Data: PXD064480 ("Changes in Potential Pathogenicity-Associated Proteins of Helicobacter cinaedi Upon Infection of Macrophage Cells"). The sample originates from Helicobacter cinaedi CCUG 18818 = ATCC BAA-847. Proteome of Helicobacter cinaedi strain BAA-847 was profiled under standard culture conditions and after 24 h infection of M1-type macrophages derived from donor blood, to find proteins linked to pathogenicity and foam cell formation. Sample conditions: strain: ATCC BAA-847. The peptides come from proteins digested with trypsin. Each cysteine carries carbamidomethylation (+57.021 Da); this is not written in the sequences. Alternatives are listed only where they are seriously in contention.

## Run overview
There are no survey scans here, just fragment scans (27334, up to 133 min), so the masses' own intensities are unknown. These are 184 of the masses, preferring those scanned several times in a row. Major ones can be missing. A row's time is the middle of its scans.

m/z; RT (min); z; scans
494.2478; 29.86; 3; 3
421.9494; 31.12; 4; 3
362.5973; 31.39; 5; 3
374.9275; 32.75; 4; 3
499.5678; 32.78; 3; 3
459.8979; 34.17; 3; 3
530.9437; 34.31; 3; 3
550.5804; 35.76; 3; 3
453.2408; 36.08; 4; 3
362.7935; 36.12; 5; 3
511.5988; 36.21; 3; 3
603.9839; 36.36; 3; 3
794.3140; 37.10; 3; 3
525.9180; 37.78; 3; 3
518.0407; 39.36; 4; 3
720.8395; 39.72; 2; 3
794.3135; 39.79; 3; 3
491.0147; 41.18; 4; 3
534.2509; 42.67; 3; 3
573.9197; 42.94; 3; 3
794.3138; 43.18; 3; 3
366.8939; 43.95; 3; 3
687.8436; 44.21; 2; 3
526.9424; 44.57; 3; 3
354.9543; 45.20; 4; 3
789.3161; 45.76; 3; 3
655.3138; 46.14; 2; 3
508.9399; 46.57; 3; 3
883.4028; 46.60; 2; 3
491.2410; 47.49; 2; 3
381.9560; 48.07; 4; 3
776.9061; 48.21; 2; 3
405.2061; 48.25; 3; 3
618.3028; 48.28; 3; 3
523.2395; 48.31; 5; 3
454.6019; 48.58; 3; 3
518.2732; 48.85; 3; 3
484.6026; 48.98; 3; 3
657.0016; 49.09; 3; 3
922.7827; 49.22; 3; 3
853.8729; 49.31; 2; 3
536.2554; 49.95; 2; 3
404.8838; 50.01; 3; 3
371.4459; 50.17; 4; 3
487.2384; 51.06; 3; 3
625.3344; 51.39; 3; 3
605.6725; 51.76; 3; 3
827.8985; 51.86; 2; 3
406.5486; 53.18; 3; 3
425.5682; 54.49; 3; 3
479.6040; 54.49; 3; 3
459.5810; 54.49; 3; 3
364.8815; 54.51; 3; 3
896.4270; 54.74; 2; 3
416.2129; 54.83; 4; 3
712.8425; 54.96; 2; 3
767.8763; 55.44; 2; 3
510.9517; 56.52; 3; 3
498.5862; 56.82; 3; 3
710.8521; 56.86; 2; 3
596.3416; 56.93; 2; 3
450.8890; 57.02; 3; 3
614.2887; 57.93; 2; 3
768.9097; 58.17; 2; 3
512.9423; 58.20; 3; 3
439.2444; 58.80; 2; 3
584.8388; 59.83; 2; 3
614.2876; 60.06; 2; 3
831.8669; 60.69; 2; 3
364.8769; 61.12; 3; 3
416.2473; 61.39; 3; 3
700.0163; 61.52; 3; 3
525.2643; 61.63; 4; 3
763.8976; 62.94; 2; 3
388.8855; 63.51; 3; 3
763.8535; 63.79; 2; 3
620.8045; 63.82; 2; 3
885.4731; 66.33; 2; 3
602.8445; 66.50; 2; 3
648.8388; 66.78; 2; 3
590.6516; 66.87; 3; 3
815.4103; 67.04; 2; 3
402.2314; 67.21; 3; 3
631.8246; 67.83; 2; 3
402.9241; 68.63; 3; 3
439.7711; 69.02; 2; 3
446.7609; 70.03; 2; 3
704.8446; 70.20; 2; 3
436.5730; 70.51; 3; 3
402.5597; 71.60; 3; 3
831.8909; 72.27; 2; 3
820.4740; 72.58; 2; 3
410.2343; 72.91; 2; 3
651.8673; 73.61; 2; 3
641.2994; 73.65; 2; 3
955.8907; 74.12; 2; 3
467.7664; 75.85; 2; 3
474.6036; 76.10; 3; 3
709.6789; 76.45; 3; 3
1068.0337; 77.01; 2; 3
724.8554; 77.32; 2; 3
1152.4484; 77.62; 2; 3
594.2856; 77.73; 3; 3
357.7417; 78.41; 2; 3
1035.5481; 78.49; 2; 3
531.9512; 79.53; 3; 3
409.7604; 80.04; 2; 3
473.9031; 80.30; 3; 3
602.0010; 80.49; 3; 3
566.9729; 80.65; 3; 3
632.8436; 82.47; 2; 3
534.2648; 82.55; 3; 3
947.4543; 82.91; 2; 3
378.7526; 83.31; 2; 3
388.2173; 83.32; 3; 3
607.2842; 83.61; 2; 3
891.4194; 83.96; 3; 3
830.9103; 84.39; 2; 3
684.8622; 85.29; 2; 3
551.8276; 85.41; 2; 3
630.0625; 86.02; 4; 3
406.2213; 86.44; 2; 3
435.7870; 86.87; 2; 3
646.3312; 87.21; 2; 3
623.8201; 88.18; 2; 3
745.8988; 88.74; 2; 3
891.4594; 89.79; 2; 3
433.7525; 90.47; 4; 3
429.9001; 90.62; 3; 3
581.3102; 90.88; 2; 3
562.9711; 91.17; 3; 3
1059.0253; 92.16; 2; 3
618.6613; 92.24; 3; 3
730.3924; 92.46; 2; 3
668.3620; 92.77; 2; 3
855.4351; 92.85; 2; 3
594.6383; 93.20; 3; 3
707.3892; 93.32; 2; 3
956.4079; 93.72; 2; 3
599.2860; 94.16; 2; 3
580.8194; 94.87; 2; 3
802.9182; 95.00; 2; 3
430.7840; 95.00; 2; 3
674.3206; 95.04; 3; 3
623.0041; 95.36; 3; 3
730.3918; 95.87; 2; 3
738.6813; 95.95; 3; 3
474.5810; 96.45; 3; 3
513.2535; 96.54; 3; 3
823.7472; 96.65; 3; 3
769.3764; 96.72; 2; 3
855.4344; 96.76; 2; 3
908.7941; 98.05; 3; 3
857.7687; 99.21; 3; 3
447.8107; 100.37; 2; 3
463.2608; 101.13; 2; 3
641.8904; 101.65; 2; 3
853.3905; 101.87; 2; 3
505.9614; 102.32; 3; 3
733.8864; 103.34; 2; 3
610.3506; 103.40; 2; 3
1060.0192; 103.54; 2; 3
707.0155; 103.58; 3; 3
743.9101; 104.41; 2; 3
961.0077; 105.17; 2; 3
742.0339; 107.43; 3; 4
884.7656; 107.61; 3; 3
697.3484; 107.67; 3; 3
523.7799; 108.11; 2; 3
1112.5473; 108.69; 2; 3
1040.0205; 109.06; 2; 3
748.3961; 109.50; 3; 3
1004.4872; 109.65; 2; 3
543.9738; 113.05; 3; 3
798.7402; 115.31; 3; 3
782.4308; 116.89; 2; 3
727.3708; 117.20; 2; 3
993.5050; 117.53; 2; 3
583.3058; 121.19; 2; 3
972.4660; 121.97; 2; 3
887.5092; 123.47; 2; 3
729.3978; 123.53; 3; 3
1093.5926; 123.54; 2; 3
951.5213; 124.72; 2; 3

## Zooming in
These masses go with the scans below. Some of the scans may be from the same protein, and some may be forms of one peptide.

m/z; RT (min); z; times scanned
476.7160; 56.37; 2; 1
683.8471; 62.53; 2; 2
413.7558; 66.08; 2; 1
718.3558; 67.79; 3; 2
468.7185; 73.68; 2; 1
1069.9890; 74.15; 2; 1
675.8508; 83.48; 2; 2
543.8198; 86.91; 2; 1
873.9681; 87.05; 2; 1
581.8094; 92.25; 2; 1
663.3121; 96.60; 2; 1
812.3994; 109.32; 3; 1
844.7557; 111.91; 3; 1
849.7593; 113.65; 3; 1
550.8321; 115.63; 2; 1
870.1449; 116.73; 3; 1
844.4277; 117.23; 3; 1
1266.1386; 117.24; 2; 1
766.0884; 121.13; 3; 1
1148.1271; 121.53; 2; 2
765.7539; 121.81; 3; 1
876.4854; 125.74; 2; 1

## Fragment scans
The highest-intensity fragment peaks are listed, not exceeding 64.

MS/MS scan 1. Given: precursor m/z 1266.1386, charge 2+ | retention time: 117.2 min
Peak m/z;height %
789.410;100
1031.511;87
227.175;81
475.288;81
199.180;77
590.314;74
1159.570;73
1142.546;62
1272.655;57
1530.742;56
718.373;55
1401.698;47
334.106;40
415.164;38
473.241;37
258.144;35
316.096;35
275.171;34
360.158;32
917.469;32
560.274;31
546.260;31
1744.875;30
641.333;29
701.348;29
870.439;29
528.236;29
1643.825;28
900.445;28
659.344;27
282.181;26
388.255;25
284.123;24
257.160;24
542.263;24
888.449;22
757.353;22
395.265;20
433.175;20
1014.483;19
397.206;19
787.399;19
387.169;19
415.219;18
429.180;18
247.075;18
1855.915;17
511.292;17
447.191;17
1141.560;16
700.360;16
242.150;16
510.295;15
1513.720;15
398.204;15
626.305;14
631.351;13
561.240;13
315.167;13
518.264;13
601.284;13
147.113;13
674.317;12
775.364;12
Best candidate: LIMDSVQTLEEIQNQAQDSLQK
Reliability: 0.99
From: Methyl-accepting chemotaxis protein (HCBAA847_0051, A0AAI8MKM9)
Fragment matches: 147.113 y1 | 199.180 a2 | 227.175 b2 | 242.150 internal IQ | 247.075 internal MD | 257.160 y2-H2O | 258.144 y2-NH3 | 275.171 y2 | 315.167 internal SVQ | 316.096 internal MDS-H2O | 334.106 internal MDS | 360.158 internal IMD | 388.255 y3 | 433.175 internal MDSV | 447.191 internal IMDS | 473.241 b4 | 475.288 y4 | 542.263 b5-H2O | 560.274 b5 | 590.314 y5 | 631.351 a6 | 641.333 b6-H2O | 659.344 b6 | 700.360 y6-H2O | 701.348 y12++ | 718.373 y6 | 757.353 y13-NH3++ | 787.399 b7 | 789.410 y7 | 870.439 b8-H2O | 888.449 b8 | 900.445 y8-NH3 | 917.469 y8 | 1014.483 y9-NH3 | 1031.511 y9 | 1141.560 y10-H2O | 1142.546 y10-NH3 | 1159.570 y10 | 1272.655 y11 | 1401.698 y12 | 1513.720 y13-NH3 | 1530.742 y13 | 1643.825 y14 | 1744.875 y15 | 1855.915 y16-NH3

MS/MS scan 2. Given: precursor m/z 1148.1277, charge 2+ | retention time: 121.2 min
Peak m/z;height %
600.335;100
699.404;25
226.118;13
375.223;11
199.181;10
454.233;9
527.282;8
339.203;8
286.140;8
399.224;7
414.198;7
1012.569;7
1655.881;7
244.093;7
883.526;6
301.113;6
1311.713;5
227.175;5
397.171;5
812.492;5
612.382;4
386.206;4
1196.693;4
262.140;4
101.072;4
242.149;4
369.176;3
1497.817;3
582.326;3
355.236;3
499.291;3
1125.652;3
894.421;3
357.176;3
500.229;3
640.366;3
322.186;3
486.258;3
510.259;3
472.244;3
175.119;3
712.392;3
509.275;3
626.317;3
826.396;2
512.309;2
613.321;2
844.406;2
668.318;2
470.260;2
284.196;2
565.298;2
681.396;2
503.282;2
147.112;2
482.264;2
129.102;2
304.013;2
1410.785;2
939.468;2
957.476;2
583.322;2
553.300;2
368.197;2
Best candidate: LIQDGIGTSVDAIEAIVPQIDK
Reliability: 0.99
From: Methyl-accepting chemotaxis protein (HCBAA847_0051, A0AAI8MKM9)
Fragment matches: 101.072 immonium Q | 129.102 y1-H2O | 147.112 y1 | 199.181 a2 | 226.118 internal PQ | 227.175 b2 | 242.149 internal IQ | 244.093 internal QD | 262.140 y2 | 284.196 internal AIV | 286.140 internal DGI | 301.113 internal QDG | 339.203 internal PQI | 355.236 b3 | 357.176 internal IQD | 375.223 y3 | 399.224 internal VDAI | 414.198 internal IQDG | 454.233 internal PQID | 470.260 b4 | 486.258 y4-NH3 | 499.291 a5 | 503.282 y4 | 509.275 b5-H2O | 510.259 b5-NH3 | 527.282 b5 | 582.326 y5-H2O | 600.335 y5 | 640.366 b6 | 681.396 y6-H2O | 699.404 y6 | 812.492 y7 | 883.526 y8 | 1012.569 y9 | 1125.652 y10 | 1196.693 y11 | 1311.713 y12 | 1410.785 y13 | 1497.817 y14 | 1655.881 y16

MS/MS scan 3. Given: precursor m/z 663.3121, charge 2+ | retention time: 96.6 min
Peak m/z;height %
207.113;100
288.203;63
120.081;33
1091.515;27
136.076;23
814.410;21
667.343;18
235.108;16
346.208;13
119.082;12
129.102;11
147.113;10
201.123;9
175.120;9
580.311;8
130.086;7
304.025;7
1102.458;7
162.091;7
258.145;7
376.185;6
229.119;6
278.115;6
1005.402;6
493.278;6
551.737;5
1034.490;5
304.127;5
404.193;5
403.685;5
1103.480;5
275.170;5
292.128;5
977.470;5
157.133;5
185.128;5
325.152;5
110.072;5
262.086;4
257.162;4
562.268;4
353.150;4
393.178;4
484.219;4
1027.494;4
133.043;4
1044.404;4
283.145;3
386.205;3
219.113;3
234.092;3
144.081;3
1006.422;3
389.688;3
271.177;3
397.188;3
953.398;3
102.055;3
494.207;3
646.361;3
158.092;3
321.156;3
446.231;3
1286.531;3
Best candidate: SFGGYFSSFAQK
Reliability: 0.99
From: Flagellar biosynthetic protein FliO (HCBAA847_1804, A0AAI8MNT5)
Fragment matches: 120.081 immonium F | 129.102 y1-H2O | 130.086 y1-NH3 | 136.076 immonium Y | 147.113 y1 | 207.113 a2 | 219.113 internal FA | 235.108 b2 | 257.162 y2-H2O | 258.145 y2-NH3 | 275.170 y2 | 278.115 internal GGY | 292.128 b3 | 346.208 y3 | 393.178 internal SSFA | 493.278 y4 | 494.207 b5-H2O | 580.311 y5 | 667.343 y6 | 814.410 y7 | 977.470 y8 | 1034.490 y9 | 1091.515 y10

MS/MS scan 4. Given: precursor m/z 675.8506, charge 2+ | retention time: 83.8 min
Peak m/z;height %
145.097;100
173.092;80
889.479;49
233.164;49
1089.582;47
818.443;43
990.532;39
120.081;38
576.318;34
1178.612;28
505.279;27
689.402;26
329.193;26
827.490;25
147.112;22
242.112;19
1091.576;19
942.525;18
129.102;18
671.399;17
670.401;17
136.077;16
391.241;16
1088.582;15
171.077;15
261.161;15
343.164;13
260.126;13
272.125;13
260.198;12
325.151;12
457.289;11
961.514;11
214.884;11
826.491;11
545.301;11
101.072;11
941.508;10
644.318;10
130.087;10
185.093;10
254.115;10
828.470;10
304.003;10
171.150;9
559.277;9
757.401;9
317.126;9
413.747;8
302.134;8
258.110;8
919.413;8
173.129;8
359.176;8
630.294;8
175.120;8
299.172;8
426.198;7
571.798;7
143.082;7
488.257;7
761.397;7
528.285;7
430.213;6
Best candidate: TASTTAEIANMIK
Reliability: 0.99
From: Methyl-accepting chemotaxis protein (HCBAA847_0051, A0AAI8MKM9)
Fragment matches: 129.102 y1-H2O | 130.087 y1-NH3 | 145.097 a2 | 147.112 y1 | 173.092 b2 | 242.112 b3-H2O | 260.126 b3 | 260.198 y2 | 299.172 internal IAN | 302.134 internal TAE | 317.126 internal ANM | 343.164 b4-H2O | 359.176 internal NMI | 391.241 y3 | 430.213 internal IANM | 488.257 y4-NH3 | 505.279 y4 | 576.318 y5 | 689.402 y6 | 818.443 y7 | 889.479 y8 | 990.532 y9 | 1091.576 y10 | 1178.612 y11

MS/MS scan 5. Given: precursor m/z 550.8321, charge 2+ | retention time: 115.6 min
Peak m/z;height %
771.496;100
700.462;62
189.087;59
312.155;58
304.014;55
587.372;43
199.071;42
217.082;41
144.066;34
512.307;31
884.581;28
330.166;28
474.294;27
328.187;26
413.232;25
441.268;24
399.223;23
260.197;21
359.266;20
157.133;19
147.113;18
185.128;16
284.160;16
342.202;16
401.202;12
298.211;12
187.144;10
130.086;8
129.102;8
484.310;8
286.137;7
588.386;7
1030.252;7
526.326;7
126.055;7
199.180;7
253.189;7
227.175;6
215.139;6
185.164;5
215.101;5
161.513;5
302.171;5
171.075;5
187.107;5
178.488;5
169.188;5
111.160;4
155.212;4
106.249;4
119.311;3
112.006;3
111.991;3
Best candidate: DTLALIDVIK
Reliability: 0.99
From: Uncharacterized protein (HCBAA847_0279, A0AAI8QGA2)
Fragment matches: 129.102 y1-H2O | 130.086 y1-NH3 | 147.113 y1 | 157.133 internal LA-CO | 185.128 internal LA | 187.107 internal DV-CO | 187.144 internal TL-CO | 189.087 a2 | 199.071 b2-H2O | 199.180 internal LI-CO | 215.101 internal DV | 215.139 internal TL | 217.082 b2 | 227.175 internal LI | 260.197 y2 | 298.211 internal LAL | 302.171 a3 | 312.155 b3-H2O | 328.187 internal IDV | 330.166 b3 | 342.202 internal LID | 359.266 y3 | 401.202 b4 | 441.268 internal LIDV | 474.294 y4 | 484.310 y9-H2O++ | 587.372 y5 | 700.462 y6 | 771.496 y7 | 884.581 y8

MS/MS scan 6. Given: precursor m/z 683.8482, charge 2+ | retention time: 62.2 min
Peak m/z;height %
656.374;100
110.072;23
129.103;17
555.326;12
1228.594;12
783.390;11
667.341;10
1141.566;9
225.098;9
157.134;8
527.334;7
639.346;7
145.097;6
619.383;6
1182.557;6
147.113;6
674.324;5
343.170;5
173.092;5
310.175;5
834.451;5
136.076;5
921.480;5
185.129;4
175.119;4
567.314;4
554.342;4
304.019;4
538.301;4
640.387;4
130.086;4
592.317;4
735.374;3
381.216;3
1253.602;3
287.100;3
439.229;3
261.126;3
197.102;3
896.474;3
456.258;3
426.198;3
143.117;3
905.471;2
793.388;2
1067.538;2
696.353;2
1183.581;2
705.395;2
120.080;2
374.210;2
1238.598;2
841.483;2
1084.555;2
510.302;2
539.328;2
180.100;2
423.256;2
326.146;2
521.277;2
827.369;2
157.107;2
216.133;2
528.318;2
Compared with scan 4, the neutral mass is about 16.00 Da heavier. Shared peaks include scan 4's b2 and y1. Shifted by that mass: scan 4's y4 to 521.277, y5 to 592.317, y6 to 705.395, y7 to 834.451, y8 to 905.471.
Best candidate: TASTTAEIANM[Oxidation]IK
Reliability: 0.90
From: Methyl-accepting chemotaxis protein (HCBAA847_0051, A0AAI8MKM9)
Fragment matches: 129.103 y1-H2O | 130.086 y1-NH3 | 145.097 a2 | 147.113 y1 | 173.092 b2 | 521.277 y4 | 528.318 y5-CH4SO | 592.317 y5 | 705.395 y6 | 834.451 y7 | 841.483 y8-CH4SO | 905.471 y8

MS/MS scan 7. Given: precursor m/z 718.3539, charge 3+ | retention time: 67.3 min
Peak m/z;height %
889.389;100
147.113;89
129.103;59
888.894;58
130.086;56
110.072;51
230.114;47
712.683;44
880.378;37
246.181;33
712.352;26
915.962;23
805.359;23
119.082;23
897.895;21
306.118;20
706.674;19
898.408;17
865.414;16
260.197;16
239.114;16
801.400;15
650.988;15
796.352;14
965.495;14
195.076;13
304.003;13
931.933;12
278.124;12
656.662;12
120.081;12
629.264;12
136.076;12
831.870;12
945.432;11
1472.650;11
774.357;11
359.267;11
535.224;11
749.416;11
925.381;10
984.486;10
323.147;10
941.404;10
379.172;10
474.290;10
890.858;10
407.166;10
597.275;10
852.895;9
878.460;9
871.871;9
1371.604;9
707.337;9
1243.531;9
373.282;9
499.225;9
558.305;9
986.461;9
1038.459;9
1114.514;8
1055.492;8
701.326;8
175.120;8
Best candidate: QGHTQEELDRLEQDDIVK
Reliability: 0.90
From: Uncharacterized protein (HCBAA847_0279, A0AAI8QGA2)
Fragment matches: 110.072 immonium H | 129.103 y1-H2O | 130.086 y1-NH3 | 147.113 y1 | 230.114 internal TQ | 239.114 internal HT | 246.181 y2 | 306.118 b3-NH3 | 323.147 b3 | 359.267 y3 | 407.166 b4-NH3 | 474.290 y4 | 535.224 b5-NH3 | 558.305 y9++ | 656.662 y16+++ | 712.352 p-H2O+++ | 712.683 p-NH3+++ | 774.357 b13-NH3++ | 801.400 y13++ | 831.870 b14-NH3++ | 888.894 b15-H2O++ | 889.389 b15-NH3++ | 897.895 b15++ | 915.962 y15++ | 945.432 b16-H2O++ | 984.486 y16++ | 1038.459 b9

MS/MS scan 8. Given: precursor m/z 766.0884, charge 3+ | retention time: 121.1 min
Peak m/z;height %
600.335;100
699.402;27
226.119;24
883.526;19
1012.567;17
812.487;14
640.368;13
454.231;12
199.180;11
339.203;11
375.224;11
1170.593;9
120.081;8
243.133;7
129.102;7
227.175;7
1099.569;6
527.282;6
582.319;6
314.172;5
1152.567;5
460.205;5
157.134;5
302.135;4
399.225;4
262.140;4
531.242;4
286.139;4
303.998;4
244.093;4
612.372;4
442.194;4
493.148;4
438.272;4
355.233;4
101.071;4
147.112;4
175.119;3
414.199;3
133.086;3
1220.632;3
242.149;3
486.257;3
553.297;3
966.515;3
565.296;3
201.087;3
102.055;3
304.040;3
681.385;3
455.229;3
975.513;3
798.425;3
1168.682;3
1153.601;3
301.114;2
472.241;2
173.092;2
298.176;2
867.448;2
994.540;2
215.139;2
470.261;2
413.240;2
Best candidate: LIQDGIGTSVDAIEAIVPQIDK as its M+1 isotope
Reliability: 0.99
From: Methyl-accepting chemotaxis protein (HCBAA847_0051, A0AAI8MKM9)
Fragment matches: 101.071 immonium Q | 102.055 immonium E | 129.102 y1-H2O | 147.112 y1 | 173.092 internal EA-CO | 199.180 a2 | 201.087 internal EA | 215.139 internal IE-CO | 226.119 internal PQ | 227.175 b2 | 242.149 internal IQ | 243.133 internal IE | 244.093 internal QD | 262.140 y2 | 286.139 internal DGI | 301.114 internal QDG | 302.135 internal SVD | 314.172 internal AIE | 339.203 internal PQI | 355.233 b3 | 375.224 y3 | 399.225 internal VDAI | 413.240 internal EAIV | 414.199 internal IQDG | 438.272 internal IVPQ | 454.231 internal PQID | 470.261 b4 | 486.257 y4-NH3 | 527.282 b5 | 582.319 y5-H2O | 600.335 y5 | 612.372 a6 | 640.368 b6 | 699.402 y6 | 812.487 y7 | 883.526 y8 | 1012.567 y9 | 1099.569 b11 | 1170.593 b12

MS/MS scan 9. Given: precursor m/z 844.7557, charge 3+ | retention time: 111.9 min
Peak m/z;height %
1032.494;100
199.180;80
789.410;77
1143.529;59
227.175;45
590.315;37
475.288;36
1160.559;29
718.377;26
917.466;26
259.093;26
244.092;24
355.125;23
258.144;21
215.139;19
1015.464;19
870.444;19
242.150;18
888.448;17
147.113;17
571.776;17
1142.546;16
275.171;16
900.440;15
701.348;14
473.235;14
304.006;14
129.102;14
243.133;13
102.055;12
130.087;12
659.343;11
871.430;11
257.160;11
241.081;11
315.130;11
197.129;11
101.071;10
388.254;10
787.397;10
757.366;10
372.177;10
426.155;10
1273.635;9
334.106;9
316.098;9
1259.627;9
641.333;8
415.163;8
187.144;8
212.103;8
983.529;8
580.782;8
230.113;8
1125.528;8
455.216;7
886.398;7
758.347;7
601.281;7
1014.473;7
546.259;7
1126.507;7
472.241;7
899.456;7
Compared with scan 1, this peptide measures about 0.98 Da heavier. Recurring here: scan 1's y1, y2, y3, y4, y5, y6, y7 and y8. Moved by the same mass: scan 1's y9 to 1032.494, y10 to 1160.559, y11 to 1273.635.
Best candidate: LIMDSVQTLEEIQN[Deamidated]QAQDSLQK
Reliability: 0.99
From: Methyl-accepting chemotaxis protein (HCBAA847_0051, A0AAI8MKM9)
Fragment matches: 101.071 immonium Q | 102.055 immonium E | 129.102 y1-H2O | 130.087 y1-NH3 | 147.113 y1 | 187.144 internal TL-CO | 197.129 internal TL-H2O | 199.180 a2 | 212.103 internal QT-H2O | 215.139 internal TL | 227.175 b2 | 230.113 internal QT | 241.081 internal EE-H2O | 242.150 internal IQ | 243.133 internal LE | 244.092 internal QN[Deamidated] | 257.160 y2-H2O | 258.144 y2-NH3 | 259.093 internal EE | 275.171 y2 | 315.130 internal N[Deamidated]QA | 316.098 internal MDS-H2O | 334.106 internal MDS | 372.177 internal LEE | 388.254 y3 | 472.241 internal QTLE | 473.235 b4 | 475.288 y4 | 571.776 y10-H2O++ | 580.782 y10++ | 590.315 y5 | 641.333 b6-H2O | 659.343 b6 | 701.348 y6-NH3 | 718.377 y6 | 757.366 y13-H2O++ | 787.397 b7 | 789.410 y7 | 870.444 b8-H2O | 871.430 b8-NH3 | 888.448 b8 | 899.456 y8-H2O | 900.440 y8-NH3 | 917.466 y8 | 983.529 b9-H2O | 1014.473 y9-H2O | 1015.464 y9-NH3 | 1032.494 y9 | 1142.546 y10-H2O | 1143.529 y10-NH3 | 1160.559 y10 | 1259.627 b11 | 1273.635 y11

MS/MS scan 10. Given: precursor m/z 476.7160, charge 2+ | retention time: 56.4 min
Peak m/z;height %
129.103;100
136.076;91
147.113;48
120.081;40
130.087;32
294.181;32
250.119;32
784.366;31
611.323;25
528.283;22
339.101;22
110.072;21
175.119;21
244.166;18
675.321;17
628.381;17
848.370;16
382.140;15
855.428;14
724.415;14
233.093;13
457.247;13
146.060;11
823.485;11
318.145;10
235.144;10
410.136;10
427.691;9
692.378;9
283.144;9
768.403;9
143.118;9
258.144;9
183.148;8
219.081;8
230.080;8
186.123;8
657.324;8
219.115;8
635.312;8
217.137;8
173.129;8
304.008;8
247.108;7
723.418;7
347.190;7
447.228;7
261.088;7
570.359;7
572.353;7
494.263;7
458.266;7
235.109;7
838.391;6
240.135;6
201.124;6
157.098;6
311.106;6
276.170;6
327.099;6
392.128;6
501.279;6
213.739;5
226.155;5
Best candidate: NYM[Oxidation]AYFK
Reliability: 0.99
From: Methyl-accepting chemotaxis protein (HCBAA847_0051, A0AAI8MKM9)
Fragment matches: 120.081 immonium F | 129.103 y1-H2O | 130.087 y1-NH3 | 136.076 immonium Y | 147.113 y1 | 250.119 a2 | 261.088 b2-NH3 | 276.170 y2-H2O | 294.181 y2 | 457.247 y3 | 528.283 y4 | 611.323 y5-CH4SO | 675.321 y5 | 838.391 y6

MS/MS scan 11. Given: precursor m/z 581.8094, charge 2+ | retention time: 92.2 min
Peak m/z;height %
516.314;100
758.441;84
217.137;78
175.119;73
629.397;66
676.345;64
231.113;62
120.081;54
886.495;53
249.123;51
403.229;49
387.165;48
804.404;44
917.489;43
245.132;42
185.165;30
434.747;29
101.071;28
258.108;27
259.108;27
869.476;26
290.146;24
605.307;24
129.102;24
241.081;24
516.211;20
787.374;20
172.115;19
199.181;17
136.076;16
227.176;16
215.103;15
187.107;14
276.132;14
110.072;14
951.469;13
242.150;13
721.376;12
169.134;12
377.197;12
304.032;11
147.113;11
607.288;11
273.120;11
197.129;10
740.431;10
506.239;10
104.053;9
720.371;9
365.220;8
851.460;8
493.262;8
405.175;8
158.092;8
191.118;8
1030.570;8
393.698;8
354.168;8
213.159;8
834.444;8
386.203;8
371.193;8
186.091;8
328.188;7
Best candidate: EFQEILLDR
Reliability: 0.99
From: Uncharacterized protein (HCBAA847_0279, A0AAI8QGA2)
Fragment matches: 101.071 immonium Q | 120.081 immonium F | 158.092 y1-NH3 | 175.119 y1 | 199.181 internal IL-CO | 227.176 internal IL | 249.123 a2 | 258.108 internal QE | 259.108 b2-H2O | 273.120 y2-NH3 | 276.132 internal FQ | 290.146 y2 | 371.193 internal QEI | 386.203 y3-NH3 | 387.165 b3-H2O | 403.229 y3 | 405.175 b3 | 434.747 y7-H2O++ | 516.211 b4-H2O | 516.314 y4 | 629.397 y5 | 740.431 y6-H2O | 758.441 y6 | 869.476 y7-NH3 | 886.495 y7

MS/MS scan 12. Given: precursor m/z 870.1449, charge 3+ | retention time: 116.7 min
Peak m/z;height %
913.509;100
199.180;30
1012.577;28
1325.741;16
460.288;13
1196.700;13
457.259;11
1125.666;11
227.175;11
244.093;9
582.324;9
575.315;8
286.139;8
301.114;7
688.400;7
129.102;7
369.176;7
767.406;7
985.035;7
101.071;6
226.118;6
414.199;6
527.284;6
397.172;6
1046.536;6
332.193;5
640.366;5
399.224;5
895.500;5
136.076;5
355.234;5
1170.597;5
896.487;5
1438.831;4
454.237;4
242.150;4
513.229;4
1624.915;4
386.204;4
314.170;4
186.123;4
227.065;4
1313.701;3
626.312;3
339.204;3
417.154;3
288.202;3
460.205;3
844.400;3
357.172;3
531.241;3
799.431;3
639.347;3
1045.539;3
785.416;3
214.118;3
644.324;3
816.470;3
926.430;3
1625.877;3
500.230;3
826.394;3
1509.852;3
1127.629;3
Against scan 2, the neutral mass is about 313.17 Da heavier. Recurring here: that scan's b2, b3, b5 and b6. Shifted by that mass: scan 2's y1 to 460.288 (y4 here), y2 to 575.315 (y5 here), y3 to 688.400 (y6 here), y5 to 913.509 (y8 here), y6 to 1012.577 (y9 here).
Best candidate: LIQDGIGTSVDAIEAIVPQIDKGQK
Reliability: 0.99
From: Methyl-accepting chemotaxis protein (HCBAA847_0051, A0AAI8MKM9)
Fragment matches: 101.071 immonium Q | 129.102 y1-H2O | 186.123 internal KG | 199.180 a2 | 226.118 internal PQ | 227.175 b2 | 242.150 internal IQ | 244.093 internal QD | 286.139 internal DGI | 301.114 internal QDG | 314.170 internal AIE | 332.193 y3 | 339.204 internal PQI | 355.234 b3 | 399.224 internal VDAI | 414.199 internal IQDG | 457.259 y8++ | 460.288 y4 | 527.284 b5 | 575.315 y5 | 582.324 internal PQIDK | 639.347 internal PQIDKG | 640.366 b6 | 688.400 y6 | 799.431 y7-NH3 | 895.500 y8-H2O | 896.487 y8-NH3 | 913.509 y8 | 985.035 y19++ | 1012.577 y9 | 1125.666 y10 | 1170.597 b12 | 1196.700 y11 | 1325.741 y12 | 1438.831 y13 | 1509.852 y14

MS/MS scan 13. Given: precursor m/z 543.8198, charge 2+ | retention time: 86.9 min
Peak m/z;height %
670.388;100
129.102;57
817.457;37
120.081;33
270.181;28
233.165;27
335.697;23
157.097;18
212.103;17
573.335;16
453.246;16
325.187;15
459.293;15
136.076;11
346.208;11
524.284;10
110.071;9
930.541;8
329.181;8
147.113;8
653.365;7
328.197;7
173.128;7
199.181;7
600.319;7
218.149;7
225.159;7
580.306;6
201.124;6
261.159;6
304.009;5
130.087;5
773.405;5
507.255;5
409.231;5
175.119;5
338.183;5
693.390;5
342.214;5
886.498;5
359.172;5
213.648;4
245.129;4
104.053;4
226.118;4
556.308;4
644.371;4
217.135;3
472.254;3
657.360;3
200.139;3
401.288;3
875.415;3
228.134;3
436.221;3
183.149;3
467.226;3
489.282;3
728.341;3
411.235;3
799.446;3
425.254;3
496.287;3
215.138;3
Best candidate: GVIFPNLQAK
Reliability: 0.99
From: Flagellar biosynthetic protein FliO (HCBAA847_1804, A0AAI8MNT5)
Fragment matches: 120.081 immonium F | 129.102 a2 | 130.087 y1-NH3 | 147.113 y1 | 157.097 b2 | 200.139 y2-H2O | 201.124 y2-NH3 | 212.103 internal PN | 217.135 internal FP-CO | 218.149 y2 | 228.134 internal NL | 233.165 internal IF-CO | 245.129 internal FP | 261.159 internal IF | 270.181 b3 | 325.187 internal PNL | 328.197 y3-H2O | 329.181 y3-NH3 | 335.697 y6++ | 346.208 y3 | 359.172 internal FPN | 409.231 y7++ | 453.246 internal PNLQ | 459.293 y4 | 472.254 internal IFPN | 496.287 b5-H2O | 524.284 internal PNLQA | 556.308 y5-NH3 | 573.335 y5 | 653.365 y6-NH3 | 670.388 y6 | 817.457 y7 | 930.541 y8

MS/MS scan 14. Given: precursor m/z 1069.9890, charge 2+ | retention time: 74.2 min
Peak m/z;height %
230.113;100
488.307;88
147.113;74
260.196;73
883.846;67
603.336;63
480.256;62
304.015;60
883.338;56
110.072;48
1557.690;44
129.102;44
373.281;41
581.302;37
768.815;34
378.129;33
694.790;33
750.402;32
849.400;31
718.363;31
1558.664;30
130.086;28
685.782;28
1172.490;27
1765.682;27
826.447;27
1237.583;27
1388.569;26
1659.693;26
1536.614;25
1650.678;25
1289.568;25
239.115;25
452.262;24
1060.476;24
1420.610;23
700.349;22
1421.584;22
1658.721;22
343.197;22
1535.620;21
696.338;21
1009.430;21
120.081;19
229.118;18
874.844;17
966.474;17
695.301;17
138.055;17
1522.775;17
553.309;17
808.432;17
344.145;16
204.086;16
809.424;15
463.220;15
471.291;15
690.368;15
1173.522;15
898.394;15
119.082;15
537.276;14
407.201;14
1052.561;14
Best candidate: no peptide assigned

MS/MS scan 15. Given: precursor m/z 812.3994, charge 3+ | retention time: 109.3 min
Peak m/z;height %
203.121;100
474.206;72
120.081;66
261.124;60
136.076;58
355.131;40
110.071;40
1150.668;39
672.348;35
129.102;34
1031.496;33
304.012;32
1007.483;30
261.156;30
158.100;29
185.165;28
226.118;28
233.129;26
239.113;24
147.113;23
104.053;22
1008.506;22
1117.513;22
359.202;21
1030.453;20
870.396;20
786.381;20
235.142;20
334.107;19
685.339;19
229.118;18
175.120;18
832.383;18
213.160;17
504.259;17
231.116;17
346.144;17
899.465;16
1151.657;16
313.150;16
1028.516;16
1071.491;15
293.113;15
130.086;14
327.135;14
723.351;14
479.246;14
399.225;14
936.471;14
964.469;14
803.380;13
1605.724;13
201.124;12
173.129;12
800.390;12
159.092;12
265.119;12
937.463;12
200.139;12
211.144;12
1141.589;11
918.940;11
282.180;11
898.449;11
Best candidate: YPIPQSISTAEQLHFDDQFAK
Reliability: 0.90
From: Flagellar biosynthetic protein FliO (HCBAA847_1804, A0AAI8MNT5)
Fragment matches: 110.071 immonium H | 120.081 immonium F | 129.102 y1-H2O | 130.086 y1-NH3 | 136.076 immonium Y | 147.113 y1 | 200.139 y2-H2O | 201.124 y2-NH3 | 233.129 a2 | 261.124 b2 | 313.150 internal PQS | 870.396 y7 | 918.940 y16++ | 1031.496 y18++
Another precursor seems to contribute: HTIGFYLDGEYLELTHNATSR (3+, m/z 813.06): 175.120 y1 | 239.113 b2 | 685.339 y6 | 786.381 y7 | 899.465 y8 | 1028.516 y9 | 1141.589 y10

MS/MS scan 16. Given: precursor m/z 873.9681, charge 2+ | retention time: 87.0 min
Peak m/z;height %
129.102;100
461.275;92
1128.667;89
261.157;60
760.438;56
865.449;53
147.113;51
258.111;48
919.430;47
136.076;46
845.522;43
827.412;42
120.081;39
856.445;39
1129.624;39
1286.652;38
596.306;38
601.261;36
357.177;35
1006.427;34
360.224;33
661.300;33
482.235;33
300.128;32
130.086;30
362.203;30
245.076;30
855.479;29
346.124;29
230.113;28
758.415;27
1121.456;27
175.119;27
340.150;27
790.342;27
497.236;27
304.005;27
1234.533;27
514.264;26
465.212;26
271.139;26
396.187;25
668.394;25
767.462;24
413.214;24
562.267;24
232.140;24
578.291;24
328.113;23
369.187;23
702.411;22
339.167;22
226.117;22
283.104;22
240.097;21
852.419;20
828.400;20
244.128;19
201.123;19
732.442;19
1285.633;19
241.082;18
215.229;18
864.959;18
Best candidate: QEVFDPTKIEVVSQK
Reliability: 0.90
From: Flagellar biosynthetic protein FliO (HCBAA847_1804, A0AAI8MNT5)
Fragment matches: 120.081 immonium F | 129.102 y1-H2O | 130.086 y1-NH3 | 147.113 y1 | 230.113 a2 | 240.097 b2-H2O | 241.082 b2-NH3 | 258.111 b2 | 339.167 b3-H2O | 340.150 b3-NH3 | 357.177 b3 | 362.203 y3 | 461.275 y4 | 601.261 b5-H2O | 668.394 internal PTKIEV | 864.959 p-H2O++ | 865.449 p-NH3++ | 1128.667 y10 | 1286.652 b11

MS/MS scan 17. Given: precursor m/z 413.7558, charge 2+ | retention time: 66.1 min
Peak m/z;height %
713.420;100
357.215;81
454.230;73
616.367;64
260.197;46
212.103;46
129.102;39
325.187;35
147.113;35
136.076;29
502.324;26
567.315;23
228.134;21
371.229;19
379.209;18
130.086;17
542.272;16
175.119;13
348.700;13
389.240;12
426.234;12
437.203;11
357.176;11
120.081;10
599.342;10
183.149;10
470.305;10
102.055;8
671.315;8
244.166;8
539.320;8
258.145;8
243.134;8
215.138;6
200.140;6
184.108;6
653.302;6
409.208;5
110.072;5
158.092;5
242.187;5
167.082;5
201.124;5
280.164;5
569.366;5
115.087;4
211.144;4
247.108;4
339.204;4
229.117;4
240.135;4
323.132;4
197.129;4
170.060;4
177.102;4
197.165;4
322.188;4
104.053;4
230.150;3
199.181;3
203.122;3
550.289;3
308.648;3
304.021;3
Best candidate: IPNLEIK
Reliability: 0.99
From: Flagellar biosynthetic protein FliO (HCBAA847_1804, A0AAI8MNT5)
Fragment matches: 102.055 immonium E | 129.102 y1-H2O | 130.086 y1-NH3 | 147.113 y1 | 183.149 a2 | 184.108 internal PN-CO | 200.140 internal NL-CO | 211.144 b2 | 212.103 internal PN | 215.138 internal LE-CO | 228.134 internal NL | 242.187 y2-H2O | 243.134 internal LE | 260.197 y2 | 325.187 b3 | 348.700 y6-NH3++ | 357.176 internal NLE | 357.215 y6++ | 371.229 y3-H2O | 389.240 y3 | 454.230 internal PNLE | 502.324 y4 | 539.320 a5 | 550.289 b5-NH3 | 567.315 b5 | 599.342 y5-NH3 | 616.367 y5 | 713.420 y6

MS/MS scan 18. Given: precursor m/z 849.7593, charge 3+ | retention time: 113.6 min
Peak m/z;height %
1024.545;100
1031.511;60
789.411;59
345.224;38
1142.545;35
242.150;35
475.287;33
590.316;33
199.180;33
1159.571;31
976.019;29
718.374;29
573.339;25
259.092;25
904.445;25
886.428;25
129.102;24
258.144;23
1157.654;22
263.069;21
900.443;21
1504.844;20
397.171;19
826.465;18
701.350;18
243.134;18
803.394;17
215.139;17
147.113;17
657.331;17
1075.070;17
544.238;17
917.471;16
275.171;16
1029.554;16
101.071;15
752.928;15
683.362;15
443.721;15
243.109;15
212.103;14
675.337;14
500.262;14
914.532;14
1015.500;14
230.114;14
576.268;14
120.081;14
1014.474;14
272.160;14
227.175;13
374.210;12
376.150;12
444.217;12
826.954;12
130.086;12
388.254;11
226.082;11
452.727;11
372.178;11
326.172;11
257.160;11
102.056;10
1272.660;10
Against scan 1, the neutral mass is about 15.99 Da heavier. The peaks in common include scan 1's y5, y6, y7, y8, y9, y10, y11 and y12++. Moved by the same mass: that scan's b5 to 576.268, b6 to 675.337, b7 to 803.394, b8 to 904.445.
Best candidate: LIM[Oxidation]DSVQTLEEIQNQAQDSLQK
Reliability: 0.99
From: Methyl-accepting chemotaxis protein (HCBAA847_0051, A0AAI8MKM9)
Fragment matches: 101.071 immonium Q | 102.056 immonium E | 129.102 y1-H2O | 130.086 y1-NH3 | 147.113 y1 | 199.180 a2 | 212.103 internal QT-H2O | 215.139 internal TL | 227.175 b2 | 230.114 internal QT | 242.150 internal IQ | 243.109 internal QN | 243.134 internal LE | 257.160 y2-H2O | 258.144 y2-NH3 | 259.092 internal EE | 263.069 internal M[Oxidation]D | 275.171 y2 | 372.178 internal LEE | 374.210 b3 | 376.150 internal IM[Oxidation]D | 388.254 y3 | 475.287 y4 | 576.268 b5 | 590.316 y5 | 657.331 b6-H2O | 675.337 b6 | 701.350 y12++ | 718.374 y6 | 789.411 y7 | 803.394 b7 | 886.428 b8-H2O | 900.443 y8-NH3 | 904.445 b8 | 917.471 y8 | 1014.474 y9-NH3 | 1031.511 y9 | 1142.545 y10-NH3 | 1159.571 y10 | 1272.660 y11

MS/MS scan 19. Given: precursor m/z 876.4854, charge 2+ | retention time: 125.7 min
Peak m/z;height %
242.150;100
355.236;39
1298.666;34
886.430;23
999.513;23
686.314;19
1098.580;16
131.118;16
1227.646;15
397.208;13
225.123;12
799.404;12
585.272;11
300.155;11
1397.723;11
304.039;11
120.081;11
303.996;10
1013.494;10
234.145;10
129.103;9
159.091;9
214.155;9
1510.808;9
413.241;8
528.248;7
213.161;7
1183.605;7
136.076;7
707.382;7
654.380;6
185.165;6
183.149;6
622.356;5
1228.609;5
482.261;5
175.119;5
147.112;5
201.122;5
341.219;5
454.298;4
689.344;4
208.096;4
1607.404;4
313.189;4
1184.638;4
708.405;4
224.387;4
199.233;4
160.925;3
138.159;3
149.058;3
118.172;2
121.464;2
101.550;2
Best candidate: LQLVAEVLSLTGMYSK
Reliability: 0.99
From: Uncharacterized protein (HCBAA847_0279, A0AAI8QGA2)
Fragment matches: 129.103 y1-H2O | 136.076 immonium Y | 147.112 y1 | 185.165 internal LV-CO | 201.122 internal LS | 213.161 internal LV | 214.155 a2 | 225.123 b2-NH3 | 234.145 y2 | 242.150 b2 | 300.155 internal VAE | 341.219 internal QLV | 355.236 b3 | 397.208 y3 | 413.241 internal LVAE | 454.298 b4 | 528.248 y4 | 585.272 y5 | 654.380 b6 | 686.314 y6 | 799.404 y7 | 886.430 y8 | 999.513 y9 | 1098.580 y10 | 1227.646 y11 | 1298.666 y12 | 1397.723 y13 | 1510.808 y14

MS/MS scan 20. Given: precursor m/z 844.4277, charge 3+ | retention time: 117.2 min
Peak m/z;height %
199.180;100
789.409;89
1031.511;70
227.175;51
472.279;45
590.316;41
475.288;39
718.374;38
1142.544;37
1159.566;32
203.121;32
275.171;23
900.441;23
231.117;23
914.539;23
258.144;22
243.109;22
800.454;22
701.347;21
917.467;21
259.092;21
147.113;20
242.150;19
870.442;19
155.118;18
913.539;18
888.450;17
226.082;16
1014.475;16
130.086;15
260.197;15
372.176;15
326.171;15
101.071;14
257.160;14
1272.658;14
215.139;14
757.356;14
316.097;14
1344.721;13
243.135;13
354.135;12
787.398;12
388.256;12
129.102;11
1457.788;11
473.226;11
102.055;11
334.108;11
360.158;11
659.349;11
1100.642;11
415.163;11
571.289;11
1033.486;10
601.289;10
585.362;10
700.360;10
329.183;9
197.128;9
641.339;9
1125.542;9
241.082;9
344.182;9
The same neutral mass as scan 1, at another charge and at about the same time. The peaks in common include scan 1's y5, y6, y7, y8, y9, y10, y11 and y12++.
Best candidate: LIMDSVQTLEEIQNQAQDSLQK
Reliability: 0.99
From: Methyl-accepting chemotaxis protein (HCBAA847_0051, A0AAI8MKM9)
Fragment matches: 101.071 immonium Q | 102.055 immonium E | 129.102 y1-H2O | 130.086 y1-NH3 | 147.113 y1 | 197.128 internal TL-H2O | 199.180 a2 | 215.139 internal TL | 227.175 b2 | 241.082 internal EE-H2O | 242.150 internal IQ | 243.109 internal QN | 243.135 internal LE | 257.160 y2-H2O | 258.144 y2-NH3 | 259.092 internal EE | 275.171 y2 | 316.097 internal MDS-H2O | 326.171 internal TLE-H2O | 329.183 internal VQT | 334.108 internal MDS | 344.182 internal TLE | 360.158 internal IMD | 372.176 internal LEE | 388.256 y3 | 473.226 internal TLEE | 475.288 y4 | 571.289 y10-H2O++ | 590.316 y5 | 641.339 b6-H2O | 659.349 b6 | 700.360 y6-H2O | 701.347 y12++ | 718.374 y6 | 757.356 y13-NH3++ | 787.398 b7 | 789.409 y7 | 870.442 b8-H2O | 888.450 b8 | 900.441 y8-NH3 | 917.467 y8 | 1014.475 y9-NH3 | 1031.511 y9 | 1142.544 y10-NH3 | 1159.566 y10 | 1272.658 y11
Another precursor seems to contribute: VMLDESVLSQLPDLK (2+, m/z 843.95): 231.117 b2 | 260.197 y2 | 472.279 y4 | 585.362 y5 | 800.454 y7 | 913.539 y8

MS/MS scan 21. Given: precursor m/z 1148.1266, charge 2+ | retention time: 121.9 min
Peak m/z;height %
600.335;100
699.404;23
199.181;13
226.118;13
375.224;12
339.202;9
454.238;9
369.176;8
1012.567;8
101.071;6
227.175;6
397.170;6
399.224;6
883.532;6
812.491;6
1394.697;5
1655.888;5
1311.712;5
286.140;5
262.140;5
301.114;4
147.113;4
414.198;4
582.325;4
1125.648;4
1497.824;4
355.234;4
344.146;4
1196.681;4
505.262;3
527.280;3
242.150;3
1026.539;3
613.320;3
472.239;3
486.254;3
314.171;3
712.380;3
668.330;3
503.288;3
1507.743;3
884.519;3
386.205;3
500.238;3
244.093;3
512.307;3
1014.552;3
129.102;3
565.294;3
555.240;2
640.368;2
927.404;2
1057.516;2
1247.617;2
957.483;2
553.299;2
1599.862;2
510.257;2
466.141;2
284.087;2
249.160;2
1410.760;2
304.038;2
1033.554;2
Same precursor as scan 2. Shared peaks include scan 2's y8, y9, y10, y11, y12, y13, y14 and y16.
Best candidate: LIQDGIGTSVDAIEAIVPQIDK
Reliability: 0.99
From: Methyl-accepting chemotaxis protein (HCBAA847_0051, A0AAI8MKM9)
Fragment matches: 101.071 immonium Q | 129.102 y1-H2O | 147.113 y1 | 199.181 a2 | 226.118 internal PQ | 227.175 b2 | 242.150 internal IQ | 244.093 internal QD | 262.140 y2 | 286.140 internal DGI | 301.114 internal QDG | 314.171 internal AIE | 339.202 internal PQI | 355.234 b3 | 375.224 y3 | 399.224 internal VDAI | 414.198 internal IQDG | 486.254 y4-NH3 | 503.288 y4 | 510.257 b5-NH3 | 527.280 b5 | 582.325 y5-H2O | 600.335 y5 | 640.368 b6 | 699.404 y6 | 812.491 y7 | 883.532 y8 | 1012.567 y9 | 1026.539 y20-NH3++ | 1125.648 y10 | 1196.681 y11 | 1311.712 y12 | 1394.697 b14-H2O | 1410.760 y13 | 1497.824 y14 | 1655.888 y16

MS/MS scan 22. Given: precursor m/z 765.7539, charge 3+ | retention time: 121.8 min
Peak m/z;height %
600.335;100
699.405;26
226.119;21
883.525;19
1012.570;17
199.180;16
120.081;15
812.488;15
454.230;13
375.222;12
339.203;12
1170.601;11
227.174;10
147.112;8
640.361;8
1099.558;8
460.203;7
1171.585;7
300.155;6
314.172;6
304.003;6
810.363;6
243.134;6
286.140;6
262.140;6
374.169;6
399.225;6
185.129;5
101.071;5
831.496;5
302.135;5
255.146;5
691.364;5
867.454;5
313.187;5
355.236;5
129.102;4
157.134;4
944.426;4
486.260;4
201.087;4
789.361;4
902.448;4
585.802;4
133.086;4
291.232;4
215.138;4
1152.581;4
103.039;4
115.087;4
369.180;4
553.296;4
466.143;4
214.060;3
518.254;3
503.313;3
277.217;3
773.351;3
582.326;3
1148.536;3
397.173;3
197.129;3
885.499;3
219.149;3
The same neutral mass as scan 2, at another charge. The peaks in common include that scan's y1, y2, y3, y5, y6, y7, y8 and y9.
Best candidate: LIQDGIGTSVDAIEAIVPQIDK
Reliability: 0.99
From: Methyl-accepting chemotaxis protein (HCBAA847_0051, A0AAI8MKM9)
Fragment matches: 101.071 immonium Q | 129.102 y1-H2O | 147.112 y1 | 157.134 internal AI-CO | 185.129 internal AI | 197.129 internal VP | 199.180 a2 | 201.087 internal EA | 215.138 internal IE-CO | 226.119 internal PQ | 227.174 b2 | 243.134 internal IE | 262.140 y2 | 286.140 internal DGI | 300.155 internal DAI | 302.135 internal SVD | 314.172 internal AIE | 339.203 internal PQI | 355.236 b3 | 375.222 y3 | 399.225 internal VDAI | 454.230 internal PQID | 486.260 y4-NH3 | 582.326 y5-H2O | 600.335 y5 | 640.361 b6 | 699.405 y6 | 812.488 y7 | 867.454 b9-H2O | 883.525 y8 | 1012.570 y9 | 1099.558 b11 | 1152.581 b12-H2O | 1170.601 b12

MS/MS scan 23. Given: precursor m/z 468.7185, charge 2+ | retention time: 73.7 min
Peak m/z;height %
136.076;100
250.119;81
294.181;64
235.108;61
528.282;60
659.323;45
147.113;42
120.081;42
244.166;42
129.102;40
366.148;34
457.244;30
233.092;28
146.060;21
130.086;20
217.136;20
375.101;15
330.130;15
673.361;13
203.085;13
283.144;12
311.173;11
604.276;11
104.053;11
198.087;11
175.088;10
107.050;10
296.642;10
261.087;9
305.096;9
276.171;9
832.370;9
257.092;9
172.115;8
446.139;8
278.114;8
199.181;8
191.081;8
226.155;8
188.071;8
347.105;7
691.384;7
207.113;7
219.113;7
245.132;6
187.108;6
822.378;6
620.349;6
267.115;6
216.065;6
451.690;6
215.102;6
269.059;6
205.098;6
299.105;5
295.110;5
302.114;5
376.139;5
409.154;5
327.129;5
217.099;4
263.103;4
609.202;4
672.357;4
Against scan 10, the neutral mass is about 16.00 Da lighter. The peaks in common include scan 10's y1, y2, y3 and y4. Shifted by that mass: that scan's y5 to 659.323, y6 to 822.378.
Best candidate: NYMAYFK
Reliability: 0.99
From: Methyl-accepting chemotaxis protein (HCBAA847_0051, A0AAI8MKM9)
Fragment matches: 104.053 immonium M | 120.081 immonium F | 129.102 y1-H2O | 130.086 y1-NH3 | 136.076 immonium Y | 147.113 y1 | 203.085 internal MA | 207.113 internal AY-CO | 235.108 internal AY | 250.119 a2 | 261.087 b2-NH3 | 267.115 internal YM-CO | 276.171 y2-H2O | 278.114 b2 | 294.181 y2 | 295.110 internal YM | 366.148 internal YMA | 409.154 b3 | 457.244 y3 | 528.282 y4 | 659.323 y5 | 822.378 y6

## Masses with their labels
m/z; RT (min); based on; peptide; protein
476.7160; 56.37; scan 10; NYM[Oxidation]AYFK; Methyl-accepting chemotaxis protein (A0AAI8MKM9)
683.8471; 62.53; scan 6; TASTTAEIANM[Oxidation]IK; Methyl-accepting chemotaxis protein (A0AAI8MKM9)
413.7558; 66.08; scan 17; IPNLEIK; Flagellar biosynthetic protein FliO (A0AAI8MNT5)
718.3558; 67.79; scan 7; QGHTQEELDRLEQDDIVK; Uncharacterized protein (A0AAI8QGA2)
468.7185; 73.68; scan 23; NYMAYFK; Methyl-accepting chemotaxis protein (A0AAI8MKM9)
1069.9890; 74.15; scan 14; no label; -
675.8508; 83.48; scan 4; TASTTAEIANMIK; Methyl-accepting chemotaxis protein (A0AAI8MKM9)
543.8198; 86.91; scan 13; GVIFPNLQAK; Flagellar biosynthetic protein FliO (A0AAI8MNT5)
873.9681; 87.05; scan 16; QEVFDPTKIEVVSQK; Flagellar biosynthetic protein FliO (A0AAI8MNT5)
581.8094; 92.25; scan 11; EFQEILLDR; Uncharacterized protein (A0AAI8QGA2)
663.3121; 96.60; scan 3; SFGGYFSSFAQK; Flagellar biosynthetic protein FliO (A0AAI8MNT5)
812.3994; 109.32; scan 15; YPIPQSISTAEQLHFDDQFAK; Flagellar biosynthetic protein FliO (A0AAI8MNT5)
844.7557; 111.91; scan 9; LIMDSVQTLEEIQN[Deamidated]QAQDSLQK; Methyl-accepting chemotaxis protein (A0AAI8MKM9)
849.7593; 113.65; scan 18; LIM[Oxidation]DSVQTLEEIQNQAQDSLQK; Methyl-accepting chemotaxis protein (A0AAI8MKM9)
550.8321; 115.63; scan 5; DTLALIDVIK; Uncharacterized protein (A0AAI8QGA2)
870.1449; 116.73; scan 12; LIQDGIGTSVDAIEAIVPQIDKGQK; Methyl-accepting chemotaxis protein (A0AAI8MKM9)
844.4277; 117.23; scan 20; LIMDSVQTLEEIQNQAQDSLQK; Methyl-accepting chemotaxis protein (A0AAI8MKM9)
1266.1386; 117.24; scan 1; LIMDSVQTLEEIQNQAQDSLQK; Methyl-accepting chemotaxis protein (A0AAI8MKM9)
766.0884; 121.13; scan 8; LIQDGIGTSVDAIEAIVPQIDK as its M+1 isotope; Methyl-accepting chemotaxis protein (A0AAI8MKM9)
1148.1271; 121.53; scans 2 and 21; LIQDGIGTSVDAIEAIVPQIDK; Methyl-accepting chemotaxis protein (A0AAI8MKM9)
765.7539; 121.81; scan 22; LIQDGIGTSVDAIEAIVPQIDK; Methyl-accepting chemotaxis protein (A0AAI8MKM9)
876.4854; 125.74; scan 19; LQLVAEVLSLTGMYSK; Uncharacterized protein (A0AAI8QGA2)

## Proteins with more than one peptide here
- Scans 1, 2, 4, 6, 8, 9, 10, 12, 18, 20, 21, 22 and 23: 5 peptides of Methyl-accepting chemotaxis protein (HCBAA847_0051, A0AAI8MKM9). These scans cover residues 435-494 and 549-555 of its 556 residues.
- Scans 3, 13, 15, 16 and 17: 5 peptides of Flagellar biosynthetic protein FliO (HCBAA847_1804, A0AAI8MNT5). These scans cover residues 51-60, 132-138, 219-245 and 278-298 of its 322 residues.
- Scans 5, 7, 11 and 19: 4 peptides of Uncharacterized protein (HCBAA847_0279, A0AAI8QGA2). These scans cover residues 17-34, 80-89, 126-134 and 215-230 of its 328 residues.